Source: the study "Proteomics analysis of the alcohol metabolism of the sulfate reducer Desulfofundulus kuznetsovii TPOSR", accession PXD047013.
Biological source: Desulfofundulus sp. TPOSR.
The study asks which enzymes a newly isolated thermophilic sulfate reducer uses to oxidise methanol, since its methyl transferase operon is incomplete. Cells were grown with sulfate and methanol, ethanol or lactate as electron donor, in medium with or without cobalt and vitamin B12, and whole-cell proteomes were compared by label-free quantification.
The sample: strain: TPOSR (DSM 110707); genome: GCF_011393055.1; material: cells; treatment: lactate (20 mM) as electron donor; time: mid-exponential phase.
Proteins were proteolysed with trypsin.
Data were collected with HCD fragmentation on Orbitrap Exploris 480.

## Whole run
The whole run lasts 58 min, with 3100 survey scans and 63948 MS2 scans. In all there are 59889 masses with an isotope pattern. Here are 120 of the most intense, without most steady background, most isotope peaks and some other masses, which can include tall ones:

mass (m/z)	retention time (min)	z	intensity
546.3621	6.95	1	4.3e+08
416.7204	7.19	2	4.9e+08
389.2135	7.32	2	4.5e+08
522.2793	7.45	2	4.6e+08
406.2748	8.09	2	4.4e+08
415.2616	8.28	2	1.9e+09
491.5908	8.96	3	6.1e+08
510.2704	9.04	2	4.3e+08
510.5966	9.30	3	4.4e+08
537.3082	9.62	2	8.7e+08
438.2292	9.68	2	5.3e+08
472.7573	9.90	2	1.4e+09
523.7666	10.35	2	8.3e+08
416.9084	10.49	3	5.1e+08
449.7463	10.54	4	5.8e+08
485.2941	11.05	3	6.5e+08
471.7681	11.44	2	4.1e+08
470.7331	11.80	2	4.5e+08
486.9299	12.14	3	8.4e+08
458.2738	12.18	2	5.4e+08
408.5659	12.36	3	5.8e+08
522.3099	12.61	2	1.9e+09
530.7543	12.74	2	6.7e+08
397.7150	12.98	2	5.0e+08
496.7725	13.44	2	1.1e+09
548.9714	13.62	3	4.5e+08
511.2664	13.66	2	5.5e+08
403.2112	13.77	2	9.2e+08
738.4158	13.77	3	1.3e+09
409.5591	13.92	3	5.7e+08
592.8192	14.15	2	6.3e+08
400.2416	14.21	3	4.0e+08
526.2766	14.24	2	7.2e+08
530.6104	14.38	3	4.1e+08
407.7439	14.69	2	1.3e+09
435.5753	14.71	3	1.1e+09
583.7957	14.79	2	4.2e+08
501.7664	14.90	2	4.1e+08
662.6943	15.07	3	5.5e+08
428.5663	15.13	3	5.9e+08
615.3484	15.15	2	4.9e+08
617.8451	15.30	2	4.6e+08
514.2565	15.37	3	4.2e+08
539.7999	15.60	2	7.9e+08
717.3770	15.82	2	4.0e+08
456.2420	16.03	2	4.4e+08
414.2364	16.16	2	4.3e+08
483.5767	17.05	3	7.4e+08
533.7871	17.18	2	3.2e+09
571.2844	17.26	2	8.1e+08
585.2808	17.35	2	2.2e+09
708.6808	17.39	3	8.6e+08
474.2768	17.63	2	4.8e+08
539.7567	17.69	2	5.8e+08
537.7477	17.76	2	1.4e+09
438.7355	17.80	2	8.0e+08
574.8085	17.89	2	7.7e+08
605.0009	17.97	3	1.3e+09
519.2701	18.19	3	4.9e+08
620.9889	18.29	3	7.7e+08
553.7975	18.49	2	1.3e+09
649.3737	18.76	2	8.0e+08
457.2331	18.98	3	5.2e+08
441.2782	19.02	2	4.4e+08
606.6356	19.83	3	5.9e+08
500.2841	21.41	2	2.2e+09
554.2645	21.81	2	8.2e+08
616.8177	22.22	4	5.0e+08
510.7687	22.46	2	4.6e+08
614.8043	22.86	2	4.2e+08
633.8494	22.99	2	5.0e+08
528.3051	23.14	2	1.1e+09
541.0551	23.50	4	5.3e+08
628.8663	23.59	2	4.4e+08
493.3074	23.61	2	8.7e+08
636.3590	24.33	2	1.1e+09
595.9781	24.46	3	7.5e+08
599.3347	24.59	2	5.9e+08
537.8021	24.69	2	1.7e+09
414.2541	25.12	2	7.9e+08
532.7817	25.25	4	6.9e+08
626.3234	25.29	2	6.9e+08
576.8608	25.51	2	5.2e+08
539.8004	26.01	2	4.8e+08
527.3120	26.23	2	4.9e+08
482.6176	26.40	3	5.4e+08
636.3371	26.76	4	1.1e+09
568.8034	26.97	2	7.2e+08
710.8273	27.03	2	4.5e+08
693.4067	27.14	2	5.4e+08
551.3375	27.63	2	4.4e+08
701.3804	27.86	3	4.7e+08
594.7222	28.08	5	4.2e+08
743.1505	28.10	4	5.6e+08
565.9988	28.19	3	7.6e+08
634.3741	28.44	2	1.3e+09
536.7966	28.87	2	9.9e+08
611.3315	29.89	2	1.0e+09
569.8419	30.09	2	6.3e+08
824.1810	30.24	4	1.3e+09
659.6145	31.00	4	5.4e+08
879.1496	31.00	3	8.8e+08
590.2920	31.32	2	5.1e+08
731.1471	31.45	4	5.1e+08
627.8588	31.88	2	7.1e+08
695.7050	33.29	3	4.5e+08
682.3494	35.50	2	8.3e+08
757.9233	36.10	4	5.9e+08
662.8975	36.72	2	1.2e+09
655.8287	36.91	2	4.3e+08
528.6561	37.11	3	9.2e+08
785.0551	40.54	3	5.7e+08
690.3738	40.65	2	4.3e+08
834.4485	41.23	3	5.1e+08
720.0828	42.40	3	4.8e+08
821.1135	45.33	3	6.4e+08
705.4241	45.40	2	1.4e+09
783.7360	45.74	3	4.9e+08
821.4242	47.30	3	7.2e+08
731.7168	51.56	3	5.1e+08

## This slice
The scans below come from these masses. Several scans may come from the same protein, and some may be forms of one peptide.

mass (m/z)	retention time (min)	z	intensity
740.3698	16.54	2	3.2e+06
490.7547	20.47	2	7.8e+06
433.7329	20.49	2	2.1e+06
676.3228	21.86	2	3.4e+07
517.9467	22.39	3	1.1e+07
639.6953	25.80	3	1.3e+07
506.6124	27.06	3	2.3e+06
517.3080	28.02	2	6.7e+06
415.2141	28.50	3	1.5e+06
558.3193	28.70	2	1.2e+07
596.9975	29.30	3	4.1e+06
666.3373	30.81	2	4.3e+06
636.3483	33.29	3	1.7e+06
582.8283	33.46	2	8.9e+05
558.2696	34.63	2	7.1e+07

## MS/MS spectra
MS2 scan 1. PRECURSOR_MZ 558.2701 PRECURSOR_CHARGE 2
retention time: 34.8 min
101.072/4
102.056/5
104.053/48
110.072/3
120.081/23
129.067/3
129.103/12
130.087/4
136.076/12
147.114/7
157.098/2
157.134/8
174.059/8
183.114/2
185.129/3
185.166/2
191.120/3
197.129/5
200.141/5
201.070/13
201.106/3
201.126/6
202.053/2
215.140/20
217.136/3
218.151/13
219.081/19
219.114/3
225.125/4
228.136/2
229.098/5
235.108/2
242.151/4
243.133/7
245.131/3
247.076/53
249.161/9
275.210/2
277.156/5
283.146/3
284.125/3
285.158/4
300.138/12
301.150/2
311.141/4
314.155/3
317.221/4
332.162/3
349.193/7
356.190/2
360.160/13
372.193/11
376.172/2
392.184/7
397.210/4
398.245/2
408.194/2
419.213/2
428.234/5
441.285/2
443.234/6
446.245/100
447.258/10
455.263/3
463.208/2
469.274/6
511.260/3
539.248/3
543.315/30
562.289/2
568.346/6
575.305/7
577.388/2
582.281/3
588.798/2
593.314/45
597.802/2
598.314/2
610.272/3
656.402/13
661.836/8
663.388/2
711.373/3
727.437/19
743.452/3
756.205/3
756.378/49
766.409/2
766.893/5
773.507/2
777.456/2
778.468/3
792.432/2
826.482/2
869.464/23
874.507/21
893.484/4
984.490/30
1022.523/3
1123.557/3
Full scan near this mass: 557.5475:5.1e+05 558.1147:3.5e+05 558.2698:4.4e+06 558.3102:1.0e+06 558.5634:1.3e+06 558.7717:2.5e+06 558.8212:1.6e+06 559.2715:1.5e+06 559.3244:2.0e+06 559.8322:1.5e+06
Putative IDs:
1) MDIYFPMAK (prob. 99%)
From: Methyltetrahydrofolate--corrinoid methyltransferase (GFC01_12460, A0A6N7ISZ0, Desulfofundulus thermobenzoicus)
Fragment matches: 446.25 = y(4) | 247.08 = b(2) | 756.38 = y(6) | 104.05 = imm. M | 593.31 = y(5) | 984.49 = y(8) | 120.08 = imm. F | 869.46 = y(7) | 219.08 = a(2) | 218.15 = y(2) | 360.16 = b(3) | 129.10 = y(1)-H2O | 300.14 = internal PMA | 136.08 = imm. Y | 249.16 = internal IY-CO | 147.11 = y(1) | 392.18 = internal DIY | 349.19 = y(3) | 201.13 = y(2)-NH3 | 277.16 = internal IY | 200.14 = y(2)-H2O | 428.23 = y(4)-H2O | 311.14 = internal YF | 130.09 = y(1)-NH3 | 283.15 = internal YF-CO | 539.25 = internal DIYF | 245.13 = internal FP | 217.14 = internal FP-CO | 332.16 = a(3) | 408.19 = internal YFP | 376.17 = internal FPM
Likely co-fragmented peptide: LAGGVAVIQVGAATETEMKEKK, 4+, precursor 558.31. Ions: 185.13 = b(2) | 242.15 = b(3) | 275.21 = y(2) | 568.35 = b(7) | 663.39 = y(5) | 792.43 = y(6) | 893.48 = y(7) | 1022.52 = y(8)

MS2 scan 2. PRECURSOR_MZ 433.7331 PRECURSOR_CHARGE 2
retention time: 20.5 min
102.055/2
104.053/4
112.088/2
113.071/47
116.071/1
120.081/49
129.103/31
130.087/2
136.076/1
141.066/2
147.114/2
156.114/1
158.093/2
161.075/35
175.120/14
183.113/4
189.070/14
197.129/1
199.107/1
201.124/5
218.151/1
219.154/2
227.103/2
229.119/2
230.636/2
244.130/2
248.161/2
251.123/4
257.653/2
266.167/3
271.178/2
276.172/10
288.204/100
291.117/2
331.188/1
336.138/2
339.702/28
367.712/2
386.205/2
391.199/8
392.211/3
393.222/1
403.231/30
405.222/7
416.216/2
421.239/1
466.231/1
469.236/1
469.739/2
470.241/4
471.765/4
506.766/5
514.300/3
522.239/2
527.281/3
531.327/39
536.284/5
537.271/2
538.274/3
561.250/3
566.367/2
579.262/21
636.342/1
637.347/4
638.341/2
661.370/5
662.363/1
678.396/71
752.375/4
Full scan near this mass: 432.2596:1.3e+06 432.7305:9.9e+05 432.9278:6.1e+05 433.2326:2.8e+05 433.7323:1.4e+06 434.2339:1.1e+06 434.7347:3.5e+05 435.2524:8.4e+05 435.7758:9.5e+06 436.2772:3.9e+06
Putative IDs:
1) GMFKDIR (prob. 99%)
From: Methyltetrahydrofolate--corrinoid methyltransferase (GFC01_12460, A0A6N7ISZ0, Desulfofundulus thermobenzoicus)
Fragment matches: 288.20 = y(2) | 678.40 = y(5) | 120.08 = imm. F | 531.33 = y(4) | 161.08 = a(2) | 403.23 = y(3) | 339.70 = y(5)^2+ | 579.26 = b(5) | 175.12 = y(1) | 189.07 = b(2) | 276.17 = internal FK | 391.20 = internal FKD | 405.22 = y(6)^2+ | 661.37 = y(5)-NH3 | 201.12 = internal DI-CO | 104.05 = imm. M | 266.17 = y(4)^2+ | 561.25 = b(5)-H2O | 514.30 = y(4)-NH3 | 271.18 = y(2)-NH3 | 336.14 = b(3) | 244.13 = internal KD | 229.12 = internal DI | 522.24 = internal MFKD | 386.21 = y(3)-NH3 | 112.09 = imm. R-NH3 | 257.65 = y(4)-NH3^2+ | 158.09 = y(1)-NH3 | 331.19 = y(5)-NH3^2+

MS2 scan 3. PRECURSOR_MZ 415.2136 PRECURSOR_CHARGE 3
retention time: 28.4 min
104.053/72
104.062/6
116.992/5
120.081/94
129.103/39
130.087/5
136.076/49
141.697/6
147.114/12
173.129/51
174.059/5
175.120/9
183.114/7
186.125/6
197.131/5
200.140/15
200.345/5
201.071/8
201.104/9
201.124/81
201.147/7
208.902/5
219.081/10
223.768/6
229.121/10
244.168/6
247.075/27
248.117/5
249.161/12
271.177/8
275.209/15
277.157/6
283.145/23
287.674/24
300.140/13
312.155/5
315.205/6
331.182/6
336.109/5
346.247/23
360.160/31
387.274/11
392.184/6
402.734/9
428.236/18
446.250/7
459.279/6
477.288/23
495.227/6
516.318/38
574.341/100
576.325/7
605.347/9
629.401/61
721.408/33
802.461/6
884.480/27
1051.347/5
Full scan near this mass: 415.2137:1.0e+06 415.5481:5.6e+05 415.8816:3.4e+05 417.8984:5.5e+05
Against scan 1, the neutral mass is about 128.09 Da heavier. Recurring here: scan 1's b(2), b(3) and y(1). Shifted by that mass: that scan's y(2) to 346.25 (y(3) here), y(3) to 477.29 (y(4) here), y(4) to 574.34 (y(5) here), y(5) to 721.41 (y(6) here), y(6) to 884.48 (y(7) here).
Putative IDs:
1) MDIYFPMAKK (prob. 99%)
From: Methyltetrahydrofolate--corrinoid methyltransferase (GFC01_12460, A0A6N7ISZ0, Desulfofundulus thermobenzoicus)
Fragment matches: 574.34 = y(5) | 120.08 = imm. F | 201.12 = internal DI-CO | 104.05 = imm. M | 136.08 = imm. Y | 129.10 = y(1)-H2O | 721.41 = y(6) | 360.16 = b(3) | 884.48 = y(7) | 247.08 = b(2) | 287.67 = y(5)^2+ | 477.29 = y(4) | 346.25 = y(3) | 428.24 = internal PMAK | 200.14 = internal AK | 275.21 = y(2) | 300.14 = internal PMA | 147.11 = y(1) | 249.16 = internal IY-CO | 229.12 = internal DI | 219.08 = a(2) | 277.16 = internal IY | 331.18 = internal MAK | 459.28 = y(4)-H2O | 392.18 = internal DIY | 130.09 = y(1)-NH3

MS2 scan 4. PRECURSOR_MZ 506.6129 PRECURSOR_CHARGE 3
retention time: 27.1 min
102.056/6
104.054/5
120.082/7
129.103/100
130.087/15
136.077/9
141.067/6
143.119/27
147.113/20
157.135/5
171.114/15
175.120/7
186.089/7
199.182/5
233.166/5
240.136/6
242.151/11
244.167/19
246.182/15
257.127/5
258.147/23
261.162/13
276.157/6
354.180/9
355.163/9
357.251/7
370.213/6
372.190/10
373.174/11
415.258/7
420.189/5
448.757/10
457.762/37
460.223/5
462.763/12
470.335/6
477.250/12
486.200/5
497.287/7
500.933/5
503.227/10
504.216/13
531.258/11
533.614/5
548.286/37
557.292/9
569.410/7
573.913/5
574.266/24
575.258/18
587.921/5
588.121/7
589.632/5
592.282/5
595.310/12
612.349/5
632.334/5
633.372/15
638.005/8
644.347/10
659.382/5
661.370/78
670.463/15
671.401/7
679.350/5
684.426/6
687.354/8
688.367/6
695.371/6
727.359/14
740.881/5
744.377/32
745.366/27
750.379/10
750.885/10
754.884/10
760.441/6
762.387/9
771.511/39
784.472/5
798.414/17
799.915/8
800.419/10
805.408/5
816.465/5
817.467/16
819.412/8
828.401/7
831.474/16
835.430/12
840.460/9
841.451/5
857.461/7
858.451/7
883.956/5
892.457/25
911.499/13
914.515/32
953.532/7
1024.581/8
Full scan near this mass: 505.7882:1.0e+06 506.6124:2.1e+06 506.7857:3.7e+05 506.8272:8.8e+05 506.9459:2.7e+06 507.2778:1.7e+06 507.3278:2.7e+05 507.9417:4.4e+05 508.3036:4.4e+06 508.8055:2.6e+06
Putative IDs: unknown

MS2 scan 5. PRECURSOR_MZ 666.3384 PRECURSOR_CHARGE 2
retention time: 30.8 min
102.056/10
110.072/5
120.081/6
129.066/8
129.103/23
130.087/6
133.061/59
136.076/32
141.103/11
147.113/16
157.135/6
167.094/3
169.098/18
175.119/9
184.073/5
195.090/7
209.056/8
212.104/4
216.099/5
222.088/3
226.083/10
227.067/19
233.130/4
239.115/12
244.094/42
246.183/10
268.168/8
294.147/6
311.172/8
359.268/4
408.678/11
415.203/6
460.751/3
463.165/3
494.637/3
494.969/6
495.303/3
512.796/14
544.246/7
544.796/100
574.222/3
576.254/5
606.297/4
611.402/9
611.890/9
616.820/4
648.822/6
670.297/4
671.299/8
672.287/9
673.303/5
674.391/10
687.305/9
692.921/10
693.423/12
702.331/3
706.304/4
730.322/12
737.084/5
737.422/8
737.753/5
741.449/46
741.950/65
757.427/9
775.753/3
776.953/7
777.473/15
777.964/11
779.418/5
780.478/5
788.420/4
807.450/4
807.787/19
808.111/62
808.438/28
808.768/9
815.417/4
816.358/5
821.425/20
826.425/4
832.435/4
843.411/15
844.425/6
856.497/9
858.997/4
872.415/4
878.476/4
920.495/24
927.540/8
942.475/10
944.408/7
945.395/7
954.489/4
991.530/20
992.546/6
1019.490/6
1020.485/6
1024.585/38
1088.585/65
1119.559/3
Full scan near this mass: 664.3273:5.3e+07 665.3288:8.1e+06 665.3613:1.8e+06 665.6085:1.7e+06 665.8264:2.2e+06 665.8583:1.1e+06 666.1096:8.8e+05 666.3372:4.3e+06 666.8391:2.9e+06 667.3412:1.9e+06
Putative IDs:
1) DQPAVM[Oxidation]EWLVK (prob. 99%)
From: Methyltetrahydrofolate--corrinoid methyltransferase (GFC01_12460, A0A6N7ISZ0, Desulfofundulus thermobenzoicus)
Fragment matches: 544.80 = y(9)^2+ | 1088.59 = y(9) | 244.09 = b(2) | 1024.59 = y(9)-CH4SO | 920.50 = y(7) | 129.10 = y(1)-H2O | 991.53 = y(8) | 821.43 = y(6) | 227.07 = b(2)-NH3 | 147.11 = y(1) | 512.80 = y(9)-CH4SO^2+ | 730.32 = internal PAVM[Oxidation]EW | 246.18 = y(2) | 674.39 = y(5) | 226.08 = b(2)-H2O | 102.06 = imm. E | 856.50 = y(7)-CH4SO | 757.43 = y(6)-CH4SO | 268.17 = internal PAV | 927.54 = y(8)-CH4SO | 544.25 = internal PAVM[Oxidation]E | 415.20 = internal PAVM[Oxidation] | 130.09 = y(1)-NH3 | 216.10 = a(2) | 576.25 = internal M[Oxidation]EWL | 359.27 = y(3) | 463.17 = internal M[Oxidation]EW | 460.75 = y(7)^2+

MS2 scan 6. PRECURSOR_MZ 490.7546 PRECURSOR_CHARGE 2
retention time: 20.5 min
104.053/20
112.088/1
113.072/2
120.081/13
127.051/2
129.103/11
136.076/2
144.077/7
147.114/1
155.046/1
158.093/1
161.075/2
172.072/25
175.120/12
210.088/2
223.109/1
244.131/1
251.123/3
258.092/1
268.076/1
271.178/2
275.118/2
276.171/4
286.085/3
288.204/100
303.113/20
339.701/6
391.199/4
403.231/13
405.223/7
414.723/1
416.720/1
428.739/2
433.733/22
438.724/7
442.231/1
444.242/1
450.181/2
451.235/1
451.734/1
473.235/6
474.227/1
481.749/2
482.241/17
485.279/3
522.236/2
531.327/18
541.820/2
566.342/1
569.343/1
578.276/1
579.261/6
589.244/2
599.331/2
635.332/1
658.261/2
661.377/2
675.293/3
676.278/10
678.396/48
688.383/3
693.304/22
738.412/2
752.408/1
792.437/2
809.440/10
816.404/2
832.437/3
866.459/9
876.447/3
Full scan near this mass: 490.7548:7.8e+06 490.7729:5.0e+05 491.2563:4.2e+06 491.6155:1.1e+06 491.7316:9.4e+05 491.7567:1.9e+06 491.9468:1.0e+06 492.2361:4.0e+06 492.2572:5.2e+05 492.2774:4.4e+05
Compared with scan 2, this peptide measures about 114.04 Da heavier. The two peak together, so the shorter may have broken off the longer in the ion source. Shared peaks include that scan's y(1), y(2), y(3), y(4), y(5), y(5)^2+ and y(6)^2+. Moved by the same mass: scan 2's b(2) to 303.11 (b(3) here), b(3) to 450.18 (b(4) here), b(5) to 693.30 (b(6) here).
Putative IDs:
1) NGMFKDIR (prob. 99%)
From: Methyltetrahydrofolate--corrinoid methyltransferase (GFC01_12460, A0A6N7ISZ0, Desulfofundulus thermobenzoicus)
Fragment matches: 288.20 = y(2) | 678.40 = y(5) | 172.07 = b(2) | 433.73 = y(7)^2+ | 693.30 = b(6) | 303.11 = b(3) | 104.05 = imm. M | 531.33 = y(4) | 482.24 = p-NH3^2+ | 403.23 = y(3) | 120.08 = imm. F | 175.12 = y(1) | 809.44 = y(6) | 676.28 = b(6)-NH3 | 866.46 = y(7) | 405.22 = y(6)^2+ | 144.08 = a(2) | 339.70 = y(5)^2+ | 391.20 = internal FKD | 276.17 = internal FK | 675.29 = b(6)-H2O | 286.09 = b(3)-NH3 | 271.18 = y(2)-NH3 | 450.18 = b(4) | 275.12 = a(3) | 481.75 = p-H2O^2+ | 158.09 = y(1)-NH3 | 244.13 = internal KD | 112.09 = imm. R-NH3 | 155.05 = b(2)-NH3 | 578.28 = b(5)

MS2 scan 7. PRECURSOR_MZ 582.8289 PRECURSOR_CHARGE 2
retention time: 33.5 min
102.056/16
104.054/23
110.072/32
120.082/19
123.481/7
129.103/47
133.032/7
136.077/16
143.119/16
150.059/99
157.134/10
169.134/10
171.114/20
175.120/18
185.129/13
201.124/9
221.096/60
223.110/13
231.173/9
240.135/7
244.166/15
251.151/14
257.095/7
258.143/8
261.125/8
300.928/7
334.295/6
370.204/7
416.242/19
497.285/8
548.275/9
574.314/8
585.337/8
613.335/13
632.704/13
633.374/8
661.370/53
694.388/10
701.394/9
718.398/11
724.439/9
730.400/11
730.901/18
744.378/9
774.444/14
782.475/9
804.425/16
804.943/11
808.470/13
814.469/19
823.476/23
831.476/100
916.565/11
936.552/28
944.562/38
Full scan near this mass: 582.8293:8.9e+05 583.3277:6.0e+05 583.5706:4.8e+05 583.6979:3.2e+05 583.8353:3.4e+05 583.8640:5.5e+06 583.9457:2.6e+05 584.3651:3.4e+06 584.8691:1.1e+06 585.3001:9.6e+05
Putative IDs:
1) KYNAAIIGLAM (prob. 99%)
From: Methyltetrahydrofolate--corrinoid methyltransferase (GFC01_12460, A0A6N7ISZ0, Desulfofundulus thermobenzoicus)
Fragment matches: 831.48 = b(8) | 150.06 = y(1) | 221.10 = y(2) | 661.37 = b(6) | 944.56 = b(9) | 104.05 = imm. M | 171.11 = internal IG | 416.24 = b(8)^2+ | 136.08 = imm. Y | 143.12 = internal IG-CO | 185.13 = internal AI | 916.57 = a(9) | 157.13 = internal AI-CO | 574.31 = p-NH3^2+ | 633.37 = a(6)

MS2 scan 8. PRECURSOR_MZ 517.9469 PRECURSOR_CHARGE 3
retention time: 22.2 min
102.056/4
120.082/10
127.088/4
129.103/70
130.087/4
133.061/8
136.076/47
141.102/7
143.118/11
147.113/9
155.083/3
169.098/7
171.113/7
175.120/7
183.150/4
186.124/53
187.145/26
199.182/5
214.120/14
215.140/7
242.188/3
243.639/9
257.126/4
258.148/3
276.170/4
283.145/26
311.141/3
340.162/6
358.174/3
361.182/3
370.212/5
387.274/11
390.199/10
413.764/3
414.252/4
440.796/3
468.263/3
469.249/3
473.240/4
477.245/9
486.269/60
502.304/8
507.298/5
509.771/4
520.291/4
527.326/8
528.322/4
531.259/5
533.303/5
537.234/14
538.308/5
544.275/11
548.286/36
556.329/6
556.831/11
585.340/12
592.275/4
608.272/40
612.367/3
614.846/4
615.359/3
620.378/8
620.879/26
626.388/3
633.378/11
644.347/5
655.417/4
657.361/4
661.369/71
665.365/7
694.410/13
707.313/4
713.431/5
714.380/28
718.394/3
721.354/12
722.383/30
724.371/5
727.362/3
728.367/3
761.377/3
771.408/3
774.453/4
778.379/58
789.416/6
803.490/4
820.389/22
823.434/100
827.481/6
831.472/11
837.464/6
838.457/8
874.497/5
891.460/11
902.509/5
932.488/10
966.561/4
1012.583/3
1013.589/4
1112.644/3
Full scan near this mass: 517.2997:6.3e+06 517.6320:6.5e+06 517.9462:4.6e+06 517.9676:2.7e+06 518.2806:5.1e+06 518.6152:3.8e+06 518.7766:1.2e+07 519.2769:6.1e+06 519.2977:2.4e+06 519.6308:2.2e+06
Compared with scan 7, the neutral mass is about 387.18 Da heavier. Shared peaks include that scan's b(6) and b(8). Moved by the same mass: that scan's y(1) to 537.23 (y(4) here), y(2) to 608.27 (y(5) here).
Putative IDs:
1) KYNAAIIGLAM[Oxidation]NEK (prob. 99%)
From: Methyltetrahydrofolate--corrinoid methyltransferase (GFC01_12460, A0A6N7ISZ0, Desulfofundulus thermobenzoicus)
Fragment matches: 661.37 = b(6) | 129.10 = y(1)-H2O | 778.38 = y(7) | 136.08 = imm. Y | 608.27 = y(5) | 548.29 = b(5) | 714.38 = y(7)-CH4SO | 537.23 = y(4) | 721.35 = y(6) | 831.47 = b(8) | 633.38 = a(6) | 544.28 = y(5)-CH4SO | 891.46 = y(8) | 390.20 = y(3) | 477.25 = b(4) | 147.11 = y(1) | 644.35 = b(6)-NH3 | 531.26 = b(5)-NH3 | 370.21 = internal NAAI | 520.29 = a(5) | 257.13 = internal NAA | 130.09 = y(1)-NH3 | 102.06 = imm. E | 473.24 = y(4)-CH4SO | 657.36 = y(6)-CH4SO | 774.45 = b(7) | 258.15 = y(2)-H2O | 361.18 = y(6)^2+
Likely co-fragmented peptide: YFKVGEIKVPGGQK, 3+, precursor 517.30. Ions: 311.14 = b(2) | 486.27 = y(5) | 585.34 = y(6) | 713.43 = y(7) | 724.37 = b(6) | 1012.58 = y(10)

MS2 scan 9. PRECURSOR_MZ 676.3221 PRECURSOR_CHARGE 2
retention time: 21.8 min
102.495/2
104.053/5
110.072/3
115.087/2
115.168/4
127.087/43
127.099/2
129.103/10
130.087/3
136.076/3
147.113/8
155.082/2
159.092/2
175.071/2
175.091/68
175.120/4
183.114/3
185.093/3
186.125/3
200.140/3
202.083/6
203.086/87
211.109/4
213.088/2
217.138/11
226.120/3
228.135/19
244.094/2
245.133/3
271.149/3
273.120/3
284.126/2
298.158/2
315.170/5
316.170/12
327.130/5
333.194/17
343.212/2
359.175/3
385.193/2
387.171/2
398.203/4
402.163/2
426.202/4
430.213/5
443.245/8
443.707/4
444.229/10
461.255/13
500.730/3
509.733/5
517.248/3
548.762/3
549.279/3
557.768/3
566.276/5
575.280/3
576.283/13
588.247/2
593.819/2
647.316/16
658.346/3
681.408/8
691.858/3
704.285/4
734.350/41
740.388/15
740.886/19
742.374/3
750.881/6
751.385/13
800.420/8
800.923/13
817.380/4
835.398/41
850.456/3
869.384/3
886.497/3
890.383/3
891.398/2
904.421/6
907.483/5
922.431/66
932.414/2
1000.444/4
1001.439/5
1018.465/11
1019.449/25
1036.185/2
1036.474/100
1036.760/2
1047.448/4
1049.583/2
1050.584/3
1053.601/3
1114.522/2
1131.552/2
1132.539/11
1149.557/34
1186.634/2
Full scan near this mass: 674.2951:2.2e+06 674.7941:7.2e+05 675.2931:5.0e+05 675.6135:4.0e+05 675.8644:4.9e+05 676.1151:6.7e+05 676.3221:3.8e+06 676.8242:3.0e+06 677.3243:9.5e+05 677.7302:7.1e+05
Putative IDs:
1) AMINSTSADQWK (prob. 99%)
From: Methyltetrahydrofolate--corrinoid methyltransferase (GFC01_12460, A0A6N7ISZ0, Desulfofundulus thermobenzoicus)
Fragment matches: 1036.47 = y(9) | 203.09 = b(2) | 175.09 = a(2) | 922.43 = y(8) | 734.35 = y(6) | 835.40 = y(7) | 1149.56 = y(10) | 1019.45 = b(10) | 228.14 = internal IN | 333.19 = y(2) | 647.32 = y(5) | 576.28 = y(4) | 461.26 = y(3) | 316.17 = b(3) | 1132.54 = y(10)-NH3 | 217.14 = internal MI-CO | 1018.47 = y(9)-H2O | 129.10 = y(1)-H2O | 444.23 = y(3)-NH3 | 147.11 = y(1) | 443.25 = y(3)-H2O | 202.08 = internal NS | 904.42 = y(8)-H2O | 566.28 = y(10)-H2O^2+ | 509.73 = y(9)-H2O^2+ | 430.21 = b(4) | 315.17 = internal INS | 104.05 = imm. M | 1001.44 = b(10)-H2O | 817.38 = y(7)-H2O | 200.14 = internal IN-CO | 245.13 = internal MI | 517.25 = b(5) | 359.18 = internal MIN | 130.09 = y(1)-NH3 | 575.28 = y(10)^2+ | 402.16 = internal SADQ | 1131.55 = y(10)-H2O | 159.09 = imm. W | 244.09 = internal DQ | 298.16 = b(3)-H2O | 891.40 = b(9)

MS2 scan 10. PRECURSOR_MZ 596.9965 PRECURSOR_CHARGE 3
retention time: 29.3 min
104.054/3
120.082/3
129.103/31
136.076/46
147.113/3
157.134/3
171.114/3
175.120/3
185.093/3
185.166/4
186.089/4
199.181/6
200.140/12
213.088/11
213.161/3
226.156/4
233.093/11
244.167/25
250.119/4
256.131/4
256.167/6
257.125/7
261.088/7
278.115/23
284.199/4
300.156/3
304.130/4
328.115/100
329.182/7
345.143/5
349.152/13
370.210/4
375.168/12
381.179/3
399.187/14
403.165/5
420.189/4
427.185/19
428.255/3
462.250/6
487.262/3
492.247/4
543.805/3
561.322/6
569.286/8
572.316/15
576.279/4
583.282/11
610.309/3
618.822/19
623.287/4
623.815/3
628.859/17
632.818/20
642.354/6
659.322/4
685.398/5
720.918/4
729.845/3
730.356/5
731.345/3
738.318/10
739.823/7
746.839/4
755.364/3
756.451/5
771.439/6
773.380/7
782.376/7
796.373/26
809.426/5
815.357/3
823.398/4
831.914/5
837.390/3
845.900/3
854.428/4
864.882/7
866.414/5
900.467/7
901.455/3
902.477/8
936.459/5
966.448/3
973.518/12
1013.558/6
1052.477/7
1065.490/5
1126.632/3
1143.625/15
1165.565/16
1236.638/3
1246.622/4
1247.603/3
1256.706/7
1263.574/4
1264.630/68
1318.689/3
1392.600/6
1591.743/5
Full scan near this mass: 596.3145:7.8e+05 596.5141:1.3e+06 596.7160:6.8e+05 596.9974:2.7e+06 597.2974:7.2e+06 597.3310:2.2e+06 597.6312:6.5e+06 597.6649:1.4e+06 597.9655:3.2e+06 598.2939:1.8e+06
Putative IDs:
1) YNAAIIGLAMNEKGVPK (prob. 99%)
From: Methyltetrahydrofolate--corrinoid methyltransferase (GFC01_12460, A0A6N7ISZ0, Desulfofundulus thermobenzoicus)
Fragment matches: 136.08 = imm. Y | 129.10 = y(1)-H2O | 244.17 = y(2) | 278.12 = b(2) | 628.86 = y(12)^2+ | 1143.63 = y(11) | 572.32 = y(11)^2+ | 349.15 = b(3) | 973.52 = y(9) | 902.48 = y(8) | 261.09 = b(2)-NH3 | 257.13 = internal NAA | 1256.71 = y(12) | 256.17 = y(5)-NH3^2+ | 771.44 = y(7) | 403.17 = b(4)-NH3 | 685.40 = y(13)^2+ | 370.21 = internal NAAI | 720.92 = y(14)^2+ | 284.20 = internal IIG | 420.19 = b(4) | 226.16 = y(2)-H2O | 250.12 = a(2) | 487.26 = y(9)^2+ | 104.05 = imm. M | 543.81 = y(10)^2+ | 147.11 = y(1)

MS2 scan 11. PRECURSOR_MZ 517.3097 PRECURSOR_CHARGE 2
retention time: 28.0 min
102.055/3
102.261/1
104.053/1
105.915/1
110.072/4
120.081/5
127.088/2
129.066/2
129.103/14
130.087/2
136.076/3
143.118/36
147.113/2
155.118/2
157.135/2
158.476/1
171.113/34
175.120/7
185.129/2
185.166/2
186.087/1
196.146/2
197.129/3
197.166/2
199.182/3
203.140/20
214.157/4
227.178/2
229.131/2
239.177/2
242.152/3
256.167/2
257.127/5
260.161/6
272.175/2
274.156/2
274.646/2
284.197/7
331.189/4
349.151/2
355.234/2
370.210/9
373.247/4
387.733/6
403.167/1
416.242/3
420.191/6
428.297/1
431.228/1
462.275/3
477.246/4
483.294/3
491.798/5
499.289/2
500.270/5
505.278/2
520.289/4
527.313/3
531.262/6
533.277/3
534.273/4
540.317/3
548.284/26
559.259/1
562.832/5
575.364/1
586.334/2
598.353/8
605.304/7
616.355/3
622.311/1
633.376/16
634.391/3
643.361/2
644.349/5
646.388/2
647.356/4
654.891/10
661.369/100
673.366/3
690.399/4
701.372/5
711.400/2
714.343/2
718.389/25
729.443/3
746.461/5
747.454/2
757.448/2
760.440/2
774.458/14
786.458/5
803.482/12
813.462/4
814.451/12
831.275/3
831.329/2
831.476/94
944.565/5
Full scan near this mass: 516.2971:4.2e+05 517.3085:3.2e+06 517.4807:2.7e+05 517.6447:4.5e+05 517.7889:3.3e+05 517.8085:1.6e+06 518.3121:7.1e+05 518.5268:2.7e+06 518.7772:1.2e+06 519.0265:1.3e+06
Relative to scan 7, this peptide measures about 131.04 Da lighter. Shared peaks include scan 7's b(6), b(8), b(8)^2+ and b(9).
Putative IDs:
1) KYNAAIIGLA (prob. 99%)
From: Methyltetrahydrofolate--corrinoid methyltransferase (GFC01_12460, A0A6N7ISZ0, Desulfofundulus thermobenzoicus)
Fragment matches: 661.37 = b(6) | 831.48 = b(8) | 143.12 = internal IG-CO | 171.11 = internal IG | 548.28 = b(5) | 203.14 = y(2) | 633.38 = a(6) | 774.46 = b(7) | 814.45 = b(8)-NH3 | 803.48 = a(8) | 370.21 = internal NAAI | 284.20 = internal IIG | 260.16 = y(3) | 420.19 = internal YNAA | 531.26 = b(5)-NH3 | 387.73 = b(7)^2+ | 746.46 = a(7) | 257.13 = internal NAA | 644.35 = b(6)-NH3 | 944.57 = b(9) | 813.46 = b(8)-H2O | 477.25 = b(4) | 331.19 = b(6)^2+ | 520.29 = a(5) | 373.25 = y(4) | 199.18 = internal II-CO | 416.24 = b(8)^2+ | 136.08 = imm. Y | 242.15 = y(3)-H2O | 185.13 = y(2)-H2O | 227.18 = internal II | 274.65 = b(5)^2+ | 349.15 = internal YNA | 643.36 = b(6)-H2O | 256.17 = internal AAI | 355.23 = y(4)-H2O | 274.16 = b(2)-H2O | 186.09 = internal NA

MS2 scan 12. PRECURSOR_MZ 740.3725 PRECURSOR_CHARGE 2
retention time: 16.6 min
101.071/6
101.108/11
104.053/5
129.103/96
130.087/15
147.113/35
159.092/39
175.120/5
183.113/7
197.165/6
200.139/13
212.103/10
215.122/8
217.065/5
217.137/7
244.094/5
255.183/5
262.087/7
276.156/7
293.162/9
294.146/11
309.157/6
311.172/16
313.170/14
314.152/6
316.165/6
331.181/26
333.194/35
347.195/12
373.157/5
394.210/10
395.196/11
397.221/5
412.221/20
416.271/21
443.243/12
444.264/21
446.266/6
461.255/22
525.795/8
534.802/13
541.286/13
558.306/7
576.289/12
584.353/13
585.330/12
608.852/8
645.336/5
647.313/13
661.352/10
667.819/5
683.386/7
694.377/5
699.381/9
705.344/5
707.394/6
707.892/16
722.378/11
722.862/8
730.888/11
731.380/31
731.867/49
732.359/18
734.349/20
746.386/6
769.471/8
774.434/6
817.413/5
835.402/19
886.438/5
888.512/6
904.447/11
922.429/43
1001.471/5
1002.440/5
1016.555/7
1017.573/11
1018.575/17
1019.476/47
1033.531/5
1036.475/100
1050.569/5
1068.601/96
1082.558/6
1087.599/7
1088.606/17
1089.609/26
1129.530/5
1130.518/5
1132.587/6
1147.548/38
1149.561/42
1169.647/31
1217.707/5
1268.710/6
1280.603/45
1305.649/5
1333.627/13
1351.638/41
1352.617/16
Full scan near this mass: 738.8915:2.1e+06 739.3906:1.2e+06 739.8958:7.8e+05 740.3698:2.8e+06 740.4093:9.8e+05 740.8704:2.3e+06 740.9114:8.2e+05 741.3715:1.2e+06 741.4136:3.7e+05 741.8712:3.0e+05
Compared with scan 9, this peptide measures about 128.10 Da heavier. Shared peaks include that scan's y(3), y(4), y(5), y(6), y(7), y(8), y(9) and y(10). Moved by the same mass: that scan's b(2) to 331.18 (b(3) here), b(3) to 444.26 (b(4) here), b(4) to 558.31 (b(5) here), b(5) to 645.34 (b(6) here), b(9) to 1019.48 (b(10) here).
Putative IDs:
1) KAMINSTSADQWK (prob. 99%)
From: Methyltetrahydrofolate--corrinoid methyltransferase (GFC01_12460, A0A6N7ISZ0, Desulfofundulus thermobenzoicus)
Fragment matches: 1036.48 = y(9) | 129.10 = y(1)-H2O | 731.87 = p-NH3^2+ | 1019.48 = b(10) | 1280.60 = y(11) | 922.43 = y(8) | 1149.56 = y(10) | 1351.64 = y(12) | 159.09 = imm. W | 1147.55 = b(11) | 147.11 = y(1) | 333.19 = y(2) | 331.18 = b(3) | 461.26 = y(3) | 416.27 = a(4) | 444.26 = b(4) | 734.35 = y(6) | 835.40 = y(7) | 130.09 = y(1)-NH3 | 313.17 = b(3)-H2O | 1333.63 = b(12) | 647.31 = y(5) | 200.14 = b(2) | 541.29 = b(5)-NH3 | 443.24 = y(3)-H2O | 576.29 = y(4) | 101.11 = a(1) | 904.45 = b(9) | 183.11 = b(2)-NH3 | 558.31 = b(5) | 746.39 = b(7) | 316.17 = y(2)-NH3 | 101.07 = imm. Q | 314.15 = b(3)-NH3 | 645.34 = b(6) | 104.05 = imm. M | 1001.47 = b(10)-H2O | 244.09 = internal DQ | 886.44 = b(9)-H2O | 1002.44 = b(10)-NH3 | 1130.52 = b(11)-NH3 | 667.82 = y(12)-NH3^2+ | 1129.53 = b(11)-H2O

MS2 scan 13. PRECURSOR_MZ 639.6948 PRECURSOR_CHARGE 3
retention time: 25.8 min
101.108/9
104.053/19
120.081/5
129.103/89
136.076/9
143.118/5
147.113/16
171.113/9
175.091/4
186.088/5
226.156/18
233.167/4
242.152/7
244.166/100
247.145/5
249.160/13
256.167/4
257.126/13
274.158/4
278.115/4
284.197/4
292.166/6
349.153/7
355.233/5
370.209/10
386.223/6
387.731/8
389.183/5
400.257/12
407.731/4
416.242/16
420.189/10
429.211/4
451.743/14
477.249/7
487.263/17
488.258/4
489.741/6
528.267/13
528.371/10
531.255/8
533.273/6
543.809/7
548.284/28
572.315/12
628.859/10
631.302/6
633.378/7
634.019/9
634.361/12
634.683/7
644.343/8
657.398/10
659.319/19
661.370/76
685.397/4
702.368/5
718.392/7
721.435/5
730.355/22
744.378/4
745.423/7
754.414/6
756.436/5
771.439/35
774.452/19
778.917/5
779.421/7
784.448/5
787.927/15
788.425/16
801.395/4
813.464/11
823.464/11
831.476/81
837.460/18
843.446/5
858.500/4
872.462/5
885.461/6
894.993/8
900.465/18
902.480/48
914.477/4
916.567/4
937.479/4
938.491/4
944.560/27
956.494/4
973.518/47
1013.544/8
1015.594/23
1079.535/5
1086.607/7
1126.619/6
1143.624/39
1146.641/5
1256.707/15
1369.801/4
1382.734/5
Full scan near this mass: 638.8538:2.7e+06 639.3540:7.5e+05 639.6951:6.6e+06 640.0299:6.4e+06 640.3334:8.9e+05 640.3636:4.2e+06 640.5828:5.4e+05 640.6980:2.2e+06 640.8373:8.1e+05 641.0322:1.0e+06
Relative to scan 10, the neutral mass is about 128.09 Da heavier. The peaks in common include scan 10's y(9), y(9)^2+, y(10)^2+, y(11), y(11)^2+, y(12), y(12)^2+ and y(13)^2+. Moved by the same mass: scan 10's b(3) to 477.25 (b(4) here), b(4) to 548.28 (b(5) here).
Putative IDs:
1) KYNAAIIGLAMNEKGVPK (prob. 99%)
From: Methyltetrahydrofolate--corrinoid methyltransferase (GFC01_12460, A0A6N7ISZ0, Desulfofundulus thermobenzoicus)
Fragment matches: 244.17 = y(2) | 129.10 = y(1)-H2O | 831.48 = b(8) | 661.37 = b(6) | 902.48 = y(8) | 973.52 = y(9) | 1143.62 = y(11) | 771.44 = y(7) | 548.28 = b(5) | 944.56 = b(9) | 1015.59 = b(10) | 104.05 = imm. M | 774.45 = b(7) | 226.16 = y(2)-H2O | 837.46 = b(16)^2+ | 487.26 = y(9)^2+ | 147.11 = y(1) | 416.24 = b(8)^2+ | 788.43 = b(15)^2+ 13C | 1256.71 = y(12) | 787.93 = b(15)^2+ | 451.74 = y(8)^2+ | 257.13 = internal NAA | 572.32 = y(11)^2+ | 400.26 = y(4) | 813.46 = y(16)^2+ | 420.19 = internal YNAA | 657.40 = y(6) | 370.21 = internal NAAI | 628.86 = y(12)^2+ | 171.11 = internal IG | 136.08 = imm. Y | 634.02 = p-NH3^3+ | 101.11 = a(1) | 387.73 = b(7)^2+ | 894.99 = y(17)^2+ | 531.26 = b(5)-NH3 | 644.34 = b(6)-NH3 | 1086.61 = y(10) | 543.81 = y(10)^2+ | 633.38 = a(6) | 242.15 = internal GLA | 477.25 = b(4) | 349.15 = internal YNA | 779.42 = b(15)-H2O^2+ 13C | 754.41 = y(7)-NH3 | 386.22 = y(7)^2+ | 885.46 = y(8)-NH3 | 292.17 = b(2) | 756.44 = y(15)^2+ | 186.09 = internal NA | 143.12 = internal IG-CO | 355.23 = internal AIIG | 778.92 = b(15)-H2O^2+ | 389.18 = b(3)-NH3 | 1146.64 = b(11) | 956.49 = y(9)-NH3 | 284.20 = internal IIG | 916.57 = a(9) | 256.17 = y(5)-NH3^2+ | 429.21 = internal NEKG | 278.12 = internal YN | 685.40 = y(13)^2+ | 407.73 = b(8)-NH3^2+ | 1369.80 = y(13) | 274.16 = b(2)-H2O

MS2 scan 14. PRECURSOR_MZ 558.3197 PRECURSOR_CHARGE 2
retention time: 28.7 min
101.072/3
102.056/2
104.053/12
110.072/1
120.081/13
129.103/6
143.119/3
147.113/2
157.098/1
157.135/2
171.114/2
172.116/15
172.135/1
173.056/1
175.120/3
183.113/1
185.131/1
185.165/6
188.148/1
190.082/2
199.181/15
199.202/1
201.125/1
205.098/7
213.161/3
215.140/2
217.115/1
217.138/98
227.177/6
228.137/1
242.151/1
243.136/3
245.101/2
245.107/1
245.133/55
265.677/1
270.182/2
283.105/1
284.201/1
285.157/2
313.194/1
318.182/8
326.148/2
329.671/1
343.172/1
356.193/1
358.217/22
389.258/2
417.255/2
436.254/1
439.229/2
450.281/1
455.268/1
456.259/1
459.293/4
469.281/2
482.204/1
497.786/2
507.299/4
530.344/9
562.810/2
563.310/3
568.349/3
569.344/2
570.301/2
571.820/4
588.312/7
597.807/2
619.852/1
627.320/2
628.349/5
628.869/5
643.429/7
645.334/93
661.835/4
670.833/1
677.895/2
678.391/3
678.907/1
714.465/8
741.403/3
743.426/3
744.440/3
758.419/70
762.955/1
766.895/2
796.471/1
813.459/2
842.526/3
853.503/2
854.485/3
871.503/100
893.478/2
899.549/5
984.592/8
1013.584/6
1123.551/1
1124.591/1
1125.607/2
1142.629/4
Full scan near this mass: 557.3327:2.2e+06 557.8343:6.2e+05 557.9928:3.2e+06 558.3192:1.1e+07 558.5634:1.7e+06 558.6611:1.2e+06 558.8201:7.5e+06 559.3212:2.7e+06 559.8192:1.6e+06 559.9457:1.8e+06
Putative IDs:
1) MILIGERING (prob. 99%)
From: Methyltetrahydrofolate--corrinoid methyltransferase (GFC01_12460, A0A6N7ISZ0, Desulfofundulus thermobenzoicus)
Fragment matches: 871.50 = y(8) | 217.14 = a(2) | 645.33 = y(6) | 758.42 = y(7) | 245.13 = b(2) | 358.22 = b(3) | 199.18 = internal IL-CO | 104.05 = imm. M | 984.59 = y(9) | 588.31 = y(5) | 227.18 = internal IL | 854.49 = y(8)-NH3 | 143.12 = internal IG-CO | 570.30 = y(5)-H2O | 102.06 = imm. E | 190.08 = y(2) | 285.16 = y(3)-H2O | 171.11 = internal IG | 627.32 = y(6)-H2O | 228.14 = internal IN | 456.26 = internal IGER | 455.27 = b(8)-NH3^2+ | 173.06 = y(2)-NH3 | 343.17 = internal GER | 436.25 = y(8)^2+ | 284.20 = internal LIG

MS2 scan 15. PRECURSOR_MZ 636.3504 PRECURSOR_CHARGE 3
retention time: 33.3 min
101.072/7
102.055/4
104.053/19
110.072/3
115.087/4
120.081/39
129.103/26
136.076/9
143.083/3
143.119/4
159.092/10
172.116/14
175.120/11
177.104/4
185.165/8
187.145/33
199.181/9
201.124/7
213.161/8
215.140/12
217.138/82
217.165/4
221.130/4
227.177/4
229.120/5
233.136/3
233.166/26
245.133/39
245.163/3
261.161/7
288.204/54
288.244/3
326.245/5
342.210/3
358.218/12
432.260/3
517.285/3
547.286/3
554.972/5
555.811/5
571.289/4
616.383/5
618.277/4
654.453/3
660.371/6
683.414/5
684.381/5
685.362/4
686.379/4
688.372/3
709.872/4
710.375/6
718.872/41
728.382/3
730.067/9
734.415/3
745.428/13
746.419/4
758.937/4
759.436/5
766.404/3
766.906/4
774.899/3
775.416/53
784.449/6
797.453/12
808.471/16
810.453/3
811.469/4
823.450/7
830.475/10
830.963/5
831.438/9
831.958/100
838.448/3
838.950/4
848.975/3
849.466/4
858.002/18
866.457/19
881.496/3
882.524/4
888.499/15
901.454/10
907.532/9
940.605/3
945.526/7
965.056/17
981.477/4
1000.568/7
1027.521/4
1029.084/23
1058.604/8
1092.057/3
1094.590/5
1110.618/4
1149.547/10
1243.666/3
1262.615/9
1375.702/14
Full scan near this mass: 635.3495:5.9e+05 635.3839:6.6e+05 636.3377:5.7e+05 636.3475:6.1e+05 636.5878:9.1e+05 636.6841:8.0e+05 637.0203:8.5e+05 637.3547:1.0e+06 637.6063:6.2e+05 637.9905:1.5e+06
Relative to scan 14, the neutral mass is about 791.40 Da heavier. The peaks in common include scan 14's b(2) and b(3). Moved by the same mass, divided by the ion's charge: scan 14's y(8)^2+ to 831.96 (y(14)^2+ here).
Putative IDs:
1) MILIGERIN[Deamidated]GMFKDIR (prob. 98%)
From: Methyltetrahydrofolate--corrinoid methyltransferase (GFC01_12460, A0A6N7ISZ0, Desulfofundulus thermobenzoicus)
Fragment matches: 831.96 = y(14)^2+ | 217.14 = a(2) | 288.20 = y(2) | 775.42 = y(13)^2+ | 718.87 = y(12)^2+ | 245.13 = b(2) | 120.08 = imm. F | 104.05 = imm. M | 866.46 = y(7) | 888.50 = y(15)^2+ | 358.22 = b(3) | 175.12 = y(1) | 199.18 = internal IL-CO | 823.45 = y(14)-NH3^2+ | 201.12 = internal IN[Deamidated]-CO | 710.38 = y(12)-H2O^2+ 13C | 554.97 = y(14)^3+ | 229.12 = internal IN[Deamidated] | 102.06 = imm. E | 709.87 = y(12)-H2O^2+ | 766.91 = y(13)-NH3^2+ | 227.18 = internal IL | 766.40 = y(13)-H2O^2+

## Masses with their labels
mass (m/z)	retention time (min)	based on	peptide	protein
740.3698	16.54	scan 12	KAMINSTSADQWK	Methyltetrahydrofolate--corrinoid methyltransferase (A0A6N7ISZ0)
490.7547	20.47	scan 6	NGMFKDIR	Methyltetrahydrofolate--corrinoid methyltransferase (A0A6N7ISZ0)
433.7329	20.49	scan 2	GMFKDIR	Methyltetrahydrofolate--corrinoid methyltransferase (A0A6N7ISZ0)
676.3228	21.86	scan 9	AMINSTSADQWK	Methyltetrahydrofolate--corrinoid methyltransferase (A0A6N7ISZ0)
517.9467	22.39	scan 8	KYNAAIIGLAM[Oxidation]NEK	Methyltetrahydrofolate--corrinoid methyltransferase (A0A6N7ISZ0)
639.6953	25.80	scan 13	KYNAAIIGLAMNEKGVPK	Methyltetrahydrofolate--corrinoid methyltransferase (A0A6N7ISZ0)
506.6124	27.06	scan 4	unknown	-
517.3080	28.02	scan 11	KYNAAIIGLA	Methyltetrahydrofolate--corrinoid methyltransferase (A0A6N7ISZ0)
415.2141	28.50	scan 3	MDIYFPMAKK	Methyltetrahydrofolate--corrinoid methyltransferase (A0A6N7ISZ0)
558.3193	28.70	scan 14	MILIGERING	Methyltetrahydrofolate--corrinoid methyltransferase (A0A6N7ISZ0)
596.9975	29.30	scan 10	YNAAIIGLAMNEKGVPK	Methyltetrahydrofolate--corrinoid methyltransferase (A0A6N7ISZ0)
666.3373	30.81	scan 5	DQPAVM[Oxidation]EWLVK	Methyltetrahydrofolate--corrinoid methyltransferase (A0A6N7ISZ0)
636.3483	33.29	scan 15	MILIGERIN[Deamidated]GMFKDIR	Methyltetrahydrofolate--corrinoid methyltransferase (A0A6N7ISZ0)
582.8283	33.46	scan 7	KYNAAIIGLAM	Methyltetrahydrofolate--corrinoid methyltransferase (A0A6N7ISZ0)
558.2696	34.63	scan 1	MDIYFPMAK	Methyltetrahydrofolate--corrinoid methyltransferase (A0A6N7ISZ0)

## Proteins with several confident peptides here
- Scans 1, 2, 3, 5, 6, 7, 8, 9, 10, 11, 12, 13, 14 and 15: 14 peptides of Methyltetrahydrofolate--corrinoid methyltransferase (GFC01_12460, A0A6N7ISZ0, Desulfofundulus thermobenzoicus). These scans cover residues 1-16, 54-64 and 94-133 of its 264 residues.